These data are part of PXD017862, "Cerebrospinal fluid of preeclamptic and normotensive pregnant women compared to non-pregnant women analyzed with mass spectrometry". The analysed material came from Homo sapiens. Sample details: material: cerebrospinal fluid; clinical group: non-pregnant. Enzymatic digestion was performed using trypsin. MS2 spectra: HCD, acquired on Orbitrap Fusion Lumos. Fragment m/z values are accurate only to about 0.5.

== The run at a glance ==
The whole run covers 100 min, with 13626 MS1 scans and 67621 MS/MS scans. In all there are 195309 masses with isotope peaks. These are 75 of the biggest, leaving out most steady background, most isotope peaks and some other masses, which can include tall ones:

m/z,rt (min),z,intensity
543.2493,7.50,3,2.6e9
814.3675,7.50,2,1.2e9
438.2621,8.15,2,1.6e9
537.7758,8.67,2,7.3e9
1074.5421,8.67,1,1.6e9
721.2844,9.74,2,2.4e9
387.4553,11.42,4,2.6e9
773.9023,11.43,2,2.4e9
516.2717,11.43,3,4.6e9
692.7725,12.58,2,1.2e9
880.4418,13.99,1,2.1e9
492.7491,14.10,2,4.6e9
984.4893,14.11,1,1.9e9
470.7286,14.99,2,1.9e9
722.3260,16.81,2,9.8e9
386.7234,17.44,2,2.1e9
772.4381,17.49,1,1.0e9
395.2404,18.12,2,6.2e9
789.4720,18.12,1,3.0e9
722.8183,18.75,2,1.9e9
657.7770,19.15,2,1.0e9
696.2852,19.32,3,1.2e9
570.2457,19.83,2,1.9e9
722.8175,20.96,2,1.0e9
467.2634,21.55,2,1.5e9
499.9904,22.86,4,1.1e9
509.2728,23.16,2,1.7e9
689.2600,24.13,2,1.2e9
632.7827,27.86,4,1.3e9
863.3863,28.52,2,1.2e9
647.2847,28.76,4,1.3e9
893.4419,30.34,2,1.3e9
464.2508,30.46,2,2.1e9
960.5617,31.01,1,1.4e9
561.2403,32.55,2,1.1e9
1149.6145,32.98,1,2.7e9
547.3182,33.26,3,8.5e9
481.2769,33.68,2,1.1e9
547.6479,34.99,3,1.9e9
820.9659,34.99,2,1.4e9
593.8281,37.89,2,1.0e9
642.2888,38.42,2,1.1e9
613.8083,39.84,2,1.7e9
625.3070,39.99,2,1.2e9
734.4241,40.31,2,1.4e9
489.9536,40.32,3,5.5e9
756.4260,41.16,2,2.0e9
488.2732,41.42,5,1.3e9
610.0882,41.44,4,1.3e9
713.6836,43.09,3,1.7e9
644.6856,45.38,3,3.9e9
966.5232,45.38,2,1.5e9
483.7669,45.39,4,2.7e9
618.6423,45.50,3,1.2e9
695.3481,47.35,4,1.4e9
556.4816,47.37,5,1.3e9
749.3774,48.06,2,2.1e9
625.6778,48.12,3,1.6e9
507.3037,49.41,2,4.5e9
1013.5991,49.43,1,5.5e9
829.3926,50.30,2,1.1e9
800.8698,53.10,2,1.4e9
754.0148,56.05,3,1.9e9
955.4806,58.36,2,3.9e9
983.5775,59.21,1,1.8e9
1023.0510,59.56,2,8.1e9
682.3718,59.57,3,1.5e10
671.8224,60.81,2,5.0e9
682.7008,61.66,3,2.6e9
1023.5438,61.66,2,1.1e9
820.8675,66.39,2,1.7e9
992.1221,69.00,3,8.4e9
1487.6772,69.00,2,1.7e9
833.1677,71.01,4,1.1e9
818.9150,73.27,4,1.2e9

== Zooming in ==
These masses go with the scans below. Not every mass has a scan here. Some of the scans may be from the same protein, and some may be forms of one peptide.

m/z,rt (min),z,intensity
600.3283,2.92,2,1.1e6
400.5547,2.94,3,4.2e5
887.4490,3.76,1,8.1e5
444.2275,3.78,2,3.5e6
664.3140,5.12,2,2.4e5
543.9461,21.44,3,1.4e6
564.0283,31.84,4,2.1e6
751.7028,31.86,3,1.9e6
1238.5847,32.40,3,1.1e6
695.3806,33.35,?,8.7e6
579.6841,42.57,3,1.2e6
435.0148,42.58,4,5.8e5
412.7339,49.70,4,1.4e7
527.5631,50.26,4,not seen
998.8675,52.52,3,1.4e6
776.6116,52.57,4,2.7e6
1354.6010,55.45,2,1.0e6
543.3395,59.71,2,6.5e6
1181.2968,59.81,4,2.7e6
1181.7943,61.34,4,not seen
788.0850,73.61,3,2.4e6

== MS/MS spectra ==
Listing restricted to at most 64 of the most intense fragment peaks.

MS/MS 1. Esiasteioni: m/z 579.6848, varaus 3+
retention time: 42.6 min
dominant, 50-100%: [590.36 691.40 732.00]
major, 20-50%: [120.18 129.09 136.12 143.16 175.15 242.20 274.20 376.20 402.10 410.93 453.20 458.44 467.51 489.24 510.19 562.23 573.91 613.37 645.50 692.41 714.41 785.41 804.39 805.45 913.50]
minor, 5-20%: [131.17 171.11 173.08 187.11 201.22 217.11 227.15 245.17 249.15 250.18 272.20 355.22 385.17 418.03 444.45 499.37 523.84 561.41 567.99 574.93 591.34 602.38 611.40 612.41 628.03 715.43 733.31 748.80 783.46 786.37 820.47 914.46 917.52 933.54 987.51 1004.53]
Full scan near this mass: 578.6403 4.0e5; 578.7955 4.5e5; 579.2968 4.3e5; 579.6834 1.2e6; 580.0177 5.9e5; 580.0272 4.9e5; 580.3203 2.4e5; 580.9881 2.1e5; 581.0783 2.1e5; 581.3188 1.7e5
Leading candidate: LQLKHLSLLTTLSNR
Match confidence: high, 99%
From: Vitamin D-binding protein (GC, P02774)
What each peak is:
y1: 175.15
y3: 376.20
y4: 489.24
y4^2: 245.17
y5: 590.36
y6: 691.40
y7: 804.39
y8: 917.52
y9: 1004.53
y11^2: 628.03
y13^2: 748.80
b2: 242.20
b3: 355.22
b7: 820.47
b7^2: 410.93
b8: 933.54
b8^2: 467.51
b9^2: 523.84
y2-17: 272.20
b5-18: 602.38
b8-18^2: 458.44
y5 M+1: 591.34
y6 M+1: 692.41
y7 M+1: 805.45

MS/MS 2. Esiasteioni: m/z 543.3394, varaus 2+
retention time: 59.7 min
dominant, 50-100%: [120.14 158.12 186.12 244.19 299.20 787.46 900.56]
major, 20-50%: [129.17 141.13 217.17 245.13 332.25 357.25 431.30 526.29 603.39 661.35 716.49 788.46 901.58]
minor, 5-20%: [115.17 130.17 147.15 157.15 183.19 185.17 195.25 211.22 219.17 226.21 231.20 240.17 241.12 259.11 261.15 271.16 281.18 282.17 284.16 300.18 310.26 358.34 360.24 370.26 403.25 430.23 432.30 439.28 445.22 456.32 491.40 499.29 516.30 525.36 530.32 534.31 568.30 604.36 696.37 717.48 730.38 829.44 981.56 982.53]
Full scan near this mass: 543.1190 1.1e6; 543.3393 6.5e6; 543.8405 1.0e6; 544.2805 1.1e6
Leading candidate: NALALFVLPK
Match confidence: high, 99%
From: Thyroxine-binding globulin (SERPINA7, P05543)
What each peak is:
y1: 147.15
y2: 244.19
y3: 357.25
y4: 456.32
y5: 603.39
y6: 716.49
y7: 787.46
y8: 900.56
b2: 186.12
b3: 299.20
b4: 370.26
y1-18: 129.17
y2-18: 226.21
y4-17: 439.28
b3-18: 281.18
b3-17: 282.17
a2: 158.12
a3: 271.16
precursor-18^2: 534.31
immonium F: 120.14
y3 M+1: 358.34
y5 M+1: 604.36
y6 M+1: 717.48
y7 M+1: 788.46
y8 M+1: 901.58

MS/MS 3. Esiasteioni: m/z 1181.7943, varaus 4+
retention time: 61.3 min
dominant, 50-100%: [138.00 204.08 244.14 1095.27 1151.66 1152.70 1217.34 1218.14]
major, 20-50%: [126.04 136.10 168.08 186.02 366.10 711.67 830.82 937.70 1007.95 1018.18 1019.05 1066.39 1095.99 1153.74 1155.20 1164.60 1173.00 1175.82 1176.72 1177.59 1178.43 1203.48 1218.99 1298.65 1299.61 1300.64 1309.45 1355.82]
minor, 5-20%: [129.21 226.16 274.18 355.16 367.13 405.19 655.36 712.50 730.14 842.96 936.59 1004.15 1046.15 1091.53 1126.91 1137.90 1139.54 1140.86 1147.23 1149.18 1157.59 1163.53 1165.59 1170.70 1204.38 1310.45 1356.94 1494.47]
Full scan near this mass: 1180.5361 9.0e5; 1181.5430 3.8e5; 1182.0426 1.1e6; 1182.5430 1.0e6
Leading candidate: TNTFRPTMPEEVTRPNYPGIMYLQ(+0.98)SDFDLGC(+57.02)TC(+57.02)DDKVEPK via the M+1 peak
Match confidence: medium, 75%
Also possible: TN(+0.98)TFRPTMPEEVTRPNYPGIMYLQSDFDLGC(+57.02)TC(+57.02)DDKVEPK via the M+1 peak - very low, 10%
From: Autotaxin (ENPP2, Q13822)
What each peak is, taking the likeliest candidate:
y2: 244.14
y9: 1091.53
y17^2: 1007.95
y29^3: 1140.86
b14^2: 830.82
b16^2: 936.59
b17^2: 1018.18
b18^2: 1066.39
b19^2: 1095.27
b20^2: 1151.66
b21^2: 1217.34
b22^2: 1298.65
b29^3: 1139.54
y1-18: 129.21
y2-18: 226.16
y3-18: 355.16
b10-18: 1157.59
immonium Y: 136.10

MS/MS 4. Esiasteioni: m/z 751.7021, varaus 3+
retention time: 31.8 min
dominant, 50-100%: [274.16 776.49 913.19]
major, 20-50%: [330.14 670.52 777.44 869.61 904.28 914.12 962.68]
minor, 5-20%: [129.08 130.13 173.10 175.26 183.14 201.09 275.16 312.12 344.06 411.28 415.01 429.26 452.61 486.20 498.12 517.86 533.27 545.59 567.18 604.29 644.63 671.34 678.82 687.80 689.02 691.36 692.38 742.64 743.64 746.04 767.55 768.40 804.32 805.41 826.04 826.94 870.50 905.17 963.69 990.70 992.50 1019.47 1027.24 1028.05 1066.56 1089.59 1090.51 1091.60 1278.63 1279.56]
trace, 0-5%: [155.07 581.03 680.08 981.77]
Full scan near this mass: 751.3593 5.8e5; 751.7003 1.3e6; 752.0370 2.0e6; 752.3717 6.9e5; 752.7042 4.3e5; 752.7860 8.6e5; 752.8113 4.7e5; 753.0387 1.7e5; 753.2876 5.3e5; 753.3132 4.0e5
Leading candidate: Q(+0.98)AEVSSVPDHLTSC(+57.02)VRPDVR
Match confidence: fairly high, 90%
From: Autotaxin (ENPP2, Q13822)
What each peak is:
y1: 175.26
y2: 274.16
y4: 486.20
y9: 1089.59
y11^2: 670.52
y13^2: 776.49
y14^2: 826.04
y15^2: 869.61
y16^2: 913.19
y17^2: 962.68
y18^2: 1027.24
b2: 201.09
b3: 330.14
b4: 429.26
b18^2: 990.70
y13-18^2: 767.55
b2-18: 183.14
b3-18: 312.12
b4-18: 411.28
a2: 173.10
precursor-18^3: 746.04

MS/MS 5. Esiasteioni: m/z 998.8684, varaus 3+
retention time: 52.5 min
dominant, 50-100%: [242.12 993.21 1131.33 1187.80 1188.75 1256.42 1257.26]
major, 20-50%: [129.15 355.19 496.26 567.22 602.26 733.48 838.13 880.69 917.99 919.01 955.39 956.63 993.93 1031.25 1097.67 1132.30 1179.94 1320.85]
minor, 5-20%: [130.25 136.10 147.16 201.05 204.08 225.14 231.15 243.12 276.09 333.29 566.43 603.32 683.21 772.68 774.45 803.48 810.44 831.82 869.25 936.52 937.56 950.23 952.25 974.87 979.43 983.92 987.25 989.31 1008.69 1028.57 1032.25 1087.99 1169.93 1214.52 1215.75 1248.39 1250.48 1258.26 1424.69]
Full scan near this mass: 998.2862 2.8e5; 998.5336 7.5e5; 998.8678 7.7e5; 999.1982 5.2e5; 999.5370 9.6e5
Leading candidate: LQLKHLSLLTTLSNRVC(+57.02)SQYAAYGEK via the M+1 peak
Match confidence: low, 40%
Also possible: LQLKHLSLLTTLSNRVC(+57.02)SQ(+0.98)YAAYGEK - very low, 35%; LQLKHLSLLTTLSN(+0.98)RVC(+57.02)SQYAAYGEK - very low, 10%
From: Vitamin D-binding protein (GC, P02774)
What each peak is, taking the likeliest candidate:
y1: 147.16
y2: 276.09
y3: 333.29
y4: 496.26
y5: 567.22
y17^2: 974.87
y18^2: 1031.25
y20^2: 1131.33
y21^2: 1187.80
y22^2: 1256.42
y23^3: 880.69
b2: 242.12
b3: 355.19
b6: 733.48
b21^2: 1214.52
b25^2: 1424.69
y1-18: 129.15
b2-17: 225.14
b5-18: 602.26
b7-17: 803.48
b9-18: 1028.57
y19^2 or b19-18^2: 1087.99
immonium Y: 136.10

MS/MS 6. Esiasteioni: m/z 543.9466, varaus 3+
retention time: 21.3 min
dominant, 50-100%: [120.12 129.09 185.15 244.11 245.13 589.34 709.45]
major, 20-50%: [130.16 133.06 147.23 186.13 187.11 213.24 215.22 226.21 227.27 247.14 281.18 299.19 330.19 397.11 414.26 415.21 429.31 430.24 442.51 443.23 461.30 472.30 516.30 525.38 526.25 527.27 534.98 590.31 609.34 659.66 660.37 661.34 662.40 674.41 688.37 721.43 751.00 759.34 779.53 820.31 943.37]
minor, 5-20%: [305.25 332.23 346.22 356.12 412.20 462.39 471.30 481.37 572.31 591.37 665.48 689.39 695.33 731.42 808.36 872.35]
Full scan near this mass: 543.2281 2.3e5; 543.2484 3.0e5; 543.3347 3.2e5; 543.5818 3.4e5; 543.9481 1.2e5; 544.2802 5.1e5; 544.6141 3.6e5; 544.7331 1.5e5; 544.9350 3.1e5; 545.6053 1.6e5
Leading candidate: LQREHRDHQWPK
Match confidence: fairly high, 85%
What each peak is:
y1: 147.23
y2: 244.11
y5: 695.33
y11^2: 759.34
b6: 820.31
y1-18: 129.09
y2-18: 226.21

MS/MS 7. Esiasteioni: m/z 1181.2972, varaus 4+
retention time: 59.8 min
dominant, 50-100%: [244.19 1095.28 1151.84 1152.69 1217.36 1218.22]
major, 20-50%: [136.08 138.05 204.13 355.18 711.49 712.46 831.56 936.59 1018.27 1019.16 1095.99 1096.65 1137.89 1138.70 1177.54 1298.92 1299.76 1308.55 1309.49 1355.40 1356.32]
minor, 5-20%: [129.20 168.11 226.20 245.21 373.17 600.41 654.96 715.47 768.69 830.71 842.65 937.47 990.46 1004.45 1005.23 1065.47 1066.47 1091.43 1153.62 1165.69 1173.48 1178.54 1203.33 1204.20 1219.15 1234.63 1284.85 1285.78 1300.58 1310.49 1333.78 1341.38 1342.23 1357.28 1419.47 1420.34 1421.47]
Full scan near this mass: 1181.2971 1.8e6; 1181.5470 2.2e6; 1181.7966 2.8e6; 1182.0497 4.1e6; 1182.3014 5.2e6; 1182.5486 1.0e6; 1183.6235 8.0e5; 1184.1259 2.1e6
Leading candidate: TNTFRPTMPEEVTRPNYPGIMYLQSDFDLGC(+57.02)TC(+57.02)DDKVEPK
Match confidence: high, 99%
From: Autotaxin (ENPP2, Q13822)
What each peak is:
y2: 244.19
y3: 373.17
y5: 600.41
y6: 715.47
y8: 990.46
y9: 1091.43
y11: 1308.55
y11^2: 654.96
y12^2: 711.49
y14^2: 842.65
b16^2: 936.59
b17^2: 1018.27
b19^2: 1095.28
b20^2: 1151.84
b21^2: 1217.36
b22^2: 1298.92
b23^2: 1355.40
b24^2: 1419.47
y1-18: 129.20
y2-18: 226.20
y3-18: 355.18
immonium Y: 136.08
y11 M+1: 1309.49

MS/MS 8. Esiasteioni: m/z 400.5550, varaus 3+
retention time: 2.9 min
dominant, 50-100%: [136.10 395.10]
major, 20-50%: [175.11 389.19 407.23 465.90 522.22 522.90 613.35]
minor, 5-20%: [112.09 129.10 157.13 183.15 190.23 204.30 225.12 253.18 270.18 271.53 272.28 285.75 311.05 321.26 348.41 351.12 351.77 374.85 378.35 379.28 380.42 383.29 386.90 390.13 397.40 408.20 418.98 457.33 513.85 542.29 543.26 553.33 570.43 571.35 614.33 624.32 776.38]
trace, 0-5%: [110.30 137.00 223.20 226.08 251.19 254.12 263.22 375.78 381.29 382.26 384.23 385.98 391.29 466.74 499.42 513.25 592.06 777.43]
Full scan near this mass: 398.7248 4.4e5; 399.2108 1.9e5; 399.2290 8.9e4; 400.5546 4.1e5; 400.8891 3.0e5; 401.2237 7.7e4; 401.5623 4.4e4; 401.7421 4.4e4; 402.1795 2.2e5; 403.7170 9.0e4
Leading candidate: RLHYANNRR
Match confidence: high, 99%
From: Autotaxin (ENPP2, Q13822)
What each peak is:
y1: 175.11
y6^2: 397.40
y7^2: 465.90
y8^2: 522.22
b2: 270.18
b3: 407.23
b3^2: 204.30
b4: 570.43
b4^2: 285.75
b5^2: 321.26
b6^2: 378.35
y6-17: 776.38
b2-17: 253.18
b3-18: 389.19
a1: 129.10
a3: 379.28
y4-17 or a4: 542.29
y5-17 or a5: 613.35
immonium Y: 136.10
b3 M+1: 408.20
y6-17 M+1: 777.43

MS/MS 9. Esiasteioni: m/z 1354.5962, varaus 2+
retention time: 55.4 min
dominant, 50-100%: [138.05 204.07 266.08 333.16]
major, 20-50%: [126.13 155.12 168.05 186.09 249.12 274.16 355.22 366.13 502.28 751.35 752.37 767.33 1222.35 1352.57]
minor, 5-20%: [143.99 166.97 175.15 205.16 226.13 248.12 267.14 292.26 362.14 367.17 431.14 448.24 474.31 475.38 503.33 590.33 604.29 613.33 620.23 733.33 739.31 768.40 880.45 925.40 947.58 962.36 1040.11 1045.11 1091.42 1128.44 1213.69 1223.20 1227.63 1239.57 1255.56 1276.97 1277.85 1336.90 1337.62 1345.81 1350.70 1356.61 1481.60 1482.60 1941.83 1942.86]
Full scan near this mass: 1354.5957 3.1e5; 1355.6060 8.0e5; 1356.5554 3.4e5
Leading candidate: HQPQEFPTYVEPTN(+0.98)DEIC(+57.02)EAFR
Match confidence: very low, 30%
From: Vitamin D-binding protein (GC, P02774), if the peptide is right
What each peak is:
y1: 175.15
y10: 1255.56
y11: 1352.57
y12: 1481.60
y16: 1941.83
y17^2: 1045.11
y20^2: 1222.35
b2: 266.08
b5: 620.23
b6: 767.33
b9: 1128.44
b10: 1227.63
b11: 1356.61
y16-18^2: 962.36
y21-18^2: 1276.97
b2-18: 248.12
b2-17: 249.12
b4-17: 474.31
a6: 739.31
precursor-18^2: 1345.81
b6 M+1: 768.40
y12 M+1: 1482.60
y16 M+1: 1942.86

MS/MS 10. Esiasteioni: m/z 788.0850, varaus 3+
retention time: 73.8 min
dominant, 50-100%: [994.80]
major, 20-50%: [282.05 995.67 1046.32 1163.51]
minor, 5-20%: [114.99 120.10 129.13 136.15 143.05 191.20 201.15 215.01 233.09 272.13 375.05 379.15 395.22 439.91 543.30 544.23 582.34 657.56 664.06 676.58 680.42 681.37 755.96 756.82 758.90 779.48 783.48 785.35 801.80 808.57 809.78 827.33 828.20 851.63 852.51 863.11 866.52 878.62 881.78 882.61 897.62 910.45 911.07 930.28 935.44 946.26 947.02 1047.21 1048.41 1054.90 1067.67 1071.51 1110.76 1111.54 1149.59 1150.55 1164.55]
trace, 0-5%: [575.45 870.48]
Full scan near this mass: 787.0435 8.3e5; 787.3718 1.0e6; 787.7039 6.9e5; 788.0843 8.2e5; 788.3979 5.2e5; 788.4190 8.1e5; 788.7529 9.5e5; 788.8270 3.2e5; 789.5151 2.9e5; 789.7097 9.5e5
Leading candidate: AAECPAGFVRPPLIIFSVDGFR
Match confidence: high, 99%
From: Autotaxin (ENPP2, Q13822)
What each peak is:
y3: 379.15
y6: 680.42
y7: 827.33
y14^2: 808.57
y16^2: 910.45
y17^2: 946.26
y18^2: 994.80
y19^2: 1046.32
y20^2: 1110.76
b2: 143.05
b3: 272.13
b4: 375.05
b6: 543.30
y10-17: 1149.59
a2: 114.99
immonium F: 120.10
y10-17 M+1: 1150.55

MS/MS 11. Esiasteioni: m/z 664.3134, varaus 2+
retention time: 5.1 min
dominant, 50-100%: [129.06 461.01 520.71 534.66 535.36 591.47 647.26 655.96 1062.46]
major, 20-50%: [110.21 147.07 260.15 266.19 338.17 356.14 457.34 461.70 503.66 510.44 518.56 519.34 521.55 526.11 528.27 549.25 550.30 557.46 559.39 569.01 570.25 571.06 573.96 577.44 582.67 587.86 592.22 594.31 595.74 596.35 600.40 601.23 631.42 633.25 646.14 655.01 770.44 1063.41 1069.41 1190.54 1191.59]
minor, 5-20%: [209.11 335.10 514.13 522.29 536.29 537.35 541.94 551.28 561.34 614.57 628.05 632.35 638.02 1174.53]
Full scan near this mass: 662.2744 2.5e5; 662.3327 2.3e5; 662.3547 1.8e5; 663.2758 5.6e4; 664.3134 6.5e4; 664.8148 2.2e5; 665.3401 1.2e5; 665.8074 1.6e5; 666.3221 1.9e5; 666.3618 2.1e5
Leading candidate: HKDEC(+57.02)HNFIK
Match confidence: high, 99%
From: Semaphorin-6A (SEMA6A, Q9H2E6) (or a close relative)
What each peak is:
y1: 147.07
y2: 260.15
y8: 1062.46
y9: 1190.54
y9^2: 595.74
b2: 266.19
b4: 510.44
b9^2: 591.47
y1-18: 129.06
precursor-18^2: 655.01
y8 M+1: 1063.41
y9 M+1: 1191.59

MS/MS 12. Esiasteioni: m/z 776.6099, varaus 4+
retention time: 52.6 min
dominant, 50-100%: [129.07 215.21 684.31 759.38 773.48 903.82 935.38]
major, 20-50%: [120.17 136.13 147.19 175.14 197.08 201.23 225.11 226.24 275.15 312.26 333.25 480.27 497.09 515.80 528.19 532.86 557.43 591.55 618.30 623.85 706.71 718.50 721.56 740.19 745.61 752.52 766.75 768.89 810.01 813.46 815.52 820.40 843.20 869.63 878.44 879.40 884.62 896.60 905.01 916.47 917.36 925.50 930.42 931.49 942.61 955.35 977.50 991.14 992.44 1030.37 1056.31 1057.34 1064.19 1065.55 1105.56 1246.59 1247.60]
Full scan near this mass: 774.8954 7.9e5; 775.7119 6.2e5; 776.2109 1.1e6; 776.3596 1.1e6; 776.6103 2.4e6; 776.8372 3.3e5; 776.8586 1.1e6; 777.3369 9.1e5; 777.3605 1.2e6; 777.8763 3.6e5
Leading candidate: ELSSFIDKGQELC(+57.02)ADYSENTFTEYKK via the M+1 peak
Match confidence: medium, 70%
Also possible: ELSSFIDKGQ(+0.98)ELC(+57.02)ADYSENTFTEYKK - very low, 15%
From: Vitamin D-binding protein (GC, P02774)
What each peak is, taking the likeliest candidate:
y1: 147.19
y2: 275.15
y6: 815.52
y7: 916.47
y8: 1030.37
y8^2: 515.80
y10: 1246.59
y13^3: 532.86
y14^2: 878.44
y15^2: 935.38
b9: 977.50
b10: 1105.56
y1-18: 129.07
b3-18: 312.26
b13-18^2: 745.61
a2: 215.21
y15^3 or y10^2: 623.85
immonium F: 120.17
immonium Y: 136.13
y10 M+1: 1247.60

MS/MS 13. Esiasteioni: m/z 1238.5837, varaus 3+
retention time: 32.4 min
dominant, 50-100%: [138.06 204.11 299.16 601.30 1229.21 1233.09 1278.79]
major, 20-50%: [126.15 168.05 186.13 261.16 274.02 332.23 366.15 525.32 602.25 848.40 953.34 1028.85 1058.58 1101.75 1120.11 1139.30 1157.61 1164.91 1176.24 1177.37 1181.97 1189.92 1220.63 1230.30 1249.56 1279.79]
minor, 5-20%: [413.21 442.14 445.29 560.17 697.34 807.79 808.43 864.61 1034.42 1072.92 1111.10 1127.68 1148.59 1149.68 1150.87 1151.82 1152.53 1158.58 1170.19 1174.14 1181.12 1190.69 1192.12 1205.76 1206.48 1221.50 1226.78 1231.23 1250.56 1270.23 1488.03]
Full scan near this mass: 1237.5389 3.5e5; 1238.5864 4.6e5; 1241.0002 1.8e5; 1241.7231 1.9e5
Leading candidate: VAQLEAQC(+57.02)QEPC(+57.02)KDTVQIHDITGKDC(+57.02)QDIANK via the M+1 peak
Match confidence: medium, 80%
From: Fibrinogen gamma chain (FGG, P02679), if the peptide is right
What each peak is:
y2: 261.16
y3: 332.23
y4: 445.29
y5: 560.17
y7: 848.40
y10: 1148.59
y11: 1249.56
y14^2: 807.79
y15^2: 864.61
y22^2: 1278.79
y30^3: 1181.97
b3: 299.16
b10: 1157.61
b20^2: 1176.24
b31^3: 1189.92
y10 M+1: 1149.68
b10 M+1: 1158.58
y11 M+1: 1250.56

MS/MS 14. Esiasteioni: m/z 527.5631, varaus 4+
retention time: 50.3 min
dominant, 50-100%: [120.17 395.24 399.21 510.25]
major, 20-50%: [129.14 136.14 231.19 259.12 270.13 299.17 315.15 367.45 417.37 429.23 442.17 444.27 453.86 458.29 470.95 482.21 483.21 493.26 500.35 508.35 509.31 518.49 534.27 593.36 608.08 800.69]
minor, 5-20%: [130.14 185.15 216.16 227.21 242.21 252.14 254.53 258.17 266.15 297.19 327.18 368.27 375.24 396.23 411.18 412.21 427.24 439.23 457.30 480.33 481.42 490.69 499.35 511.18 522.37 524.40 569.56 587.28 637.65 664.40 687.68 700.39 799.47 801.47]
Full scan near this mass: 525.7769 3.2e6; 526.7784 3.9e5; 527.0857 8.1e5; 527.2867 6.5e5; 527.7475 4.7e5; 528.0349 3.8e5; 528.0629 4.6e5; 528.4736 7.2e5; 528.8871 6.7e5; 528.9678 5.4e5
Leading candidate: RTHLPEVFLSKVLEPTLK
Match confidence: high, 99%
From: Vitamin D-binding protein (GC, P02774)
What each peak is:
y4: 458.29
y5: 587.28
y6: 700.39
y7: 799.47
y12^2: 687.68
y14^2: 800.69
y14^3: 534.27
b2: 258.17
b3: 395.24
b4: 508.35
b7^2: 417.37
y2-18: 242.21
a1 or y1-18: 129.14
immonium F: 120.17
b3 M+1: 396.23

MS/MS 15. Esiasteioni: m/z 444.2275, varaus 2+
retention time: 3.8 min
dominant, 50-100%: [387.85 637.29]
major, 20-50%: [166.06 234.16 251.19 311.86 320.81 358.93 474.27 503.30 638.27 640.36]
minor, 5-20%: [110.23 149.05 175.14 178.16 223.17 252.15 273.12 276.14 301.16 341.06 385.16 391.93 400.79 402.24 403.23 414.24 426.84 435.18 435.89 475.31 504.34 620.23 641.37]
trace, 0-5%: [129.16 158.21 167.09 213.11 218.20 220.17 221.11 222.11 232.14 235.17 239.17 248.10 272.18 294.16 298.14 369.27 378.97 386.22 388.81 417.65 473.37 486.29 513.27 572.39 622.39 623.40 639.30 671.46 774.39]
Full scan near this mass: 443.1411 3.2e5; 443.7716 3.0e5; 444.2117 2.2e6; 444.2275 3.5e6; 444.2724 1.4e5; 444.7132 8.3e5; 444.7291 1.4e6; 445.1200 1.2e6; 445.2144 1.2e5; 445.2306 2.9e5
Leading candidate: LHYANNR
Match confidence: fairly high, 95%
From: Autotaxin (ENPP2, Q13822)
What each peak is:
y1: 175.14
y3: 403.23
y4: 474.27
y5: 637.29
y6: 774.39
y6^2: 387.85
b2: 251.19
b3: 414.24
y2-17: 272.18
a2: 223.17
b2-17 or b4-18^2: 234.16
precursor-18^2: 435.18
immonium H: 110.23
y4 M+1: 475.31
y5 M+1: 638.27

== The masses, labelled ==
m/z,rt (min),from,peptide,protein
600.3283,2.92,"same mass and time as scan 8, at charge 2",RLHYANNRR,ENPP2
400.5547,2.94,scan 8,RLHYANNRR,ENPP2
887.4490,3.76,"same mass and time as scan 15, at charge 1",LHYANNR,ENPP2
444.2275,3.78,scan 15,LHYANNR,ENPP2
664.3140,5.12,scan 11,HKDEC(+57.02)HNFIK,SEMA6A (or a close relative)
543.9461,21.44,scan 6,LQREHRDHQWPK,-
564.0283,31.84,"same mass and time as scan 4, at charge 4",Q(+0.98)AEVSSVPDHLTSC(+57.02)VRPDVR,ENPP2
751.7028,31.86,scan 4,Q(+0.98)AEVSSVPDHLTSC(+57.02)VRPDVR,ENPP2
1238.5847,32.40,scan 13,VAQLEAQC(+57.02)QEPC(+57.02)KDTVQIHDITGKDC(+57.02)QDIANK via the M+1 peak (uncertain),"FGG, if the peptide is right"
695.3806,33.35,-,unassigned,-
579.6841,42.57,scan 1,LQLKHLSLLTTLSNR,GC
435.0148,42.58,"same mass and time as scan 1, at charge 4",LQLKHLSLLTTLSNR,GC
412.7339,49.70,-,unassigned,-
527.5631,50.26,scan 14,RTHLPEVFLSKVLEPTLK,GC
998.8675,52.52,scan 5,LQLKHLSLLTTLSNRVC(+57.02)SQYAAYGEK via the M+1 peak (modification uncertain),GC
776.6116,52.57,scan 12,ELSSFIDKGQELC(+57.02)ADYSENTFTEYKK via the M+1 peak (uncertain),GC
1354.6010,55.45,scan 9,HQPQEFPTYVEPTN(+0.98)DEIC(+57.02)EAFR (only a guess),"GC, if the peptide is right"
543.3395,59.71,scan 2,NALALFVLPK,SERPINA7
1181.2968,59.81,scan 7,TNTFRPTMPEEVTRPNYPGIMYLQSDFDLGC(+57.02)TC(+57.02)DDKVEPK,ENPP2
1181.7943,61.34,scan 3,TNTFRPTMPEEVTRPNYPGIMYLQ(+0.98)SDFDLGC(+57.02)TC(+57.02)DDKVEPK via the M+1 peak (uncertain),ENPP2
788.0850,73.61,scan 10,AAECPAGFVRPPLIIFSVDGFR,ENPP2

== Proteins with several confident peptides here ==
- Scans 1, 5, 12 and 14: 4 peptides of Vitamin D-binding protein (GC, P02774). These scans cover residues 204-229, 353-370 and 395-420 of its 474 residues. Scan 9 may belong here too.
- Scans 3, 4, 7, 8, 10 and 15: 5 peptides of Autotaxin (ENPP2, Q13822). These scans cover residues 154-175, 432-440, 537-576 and 639-658 of its 863 residues.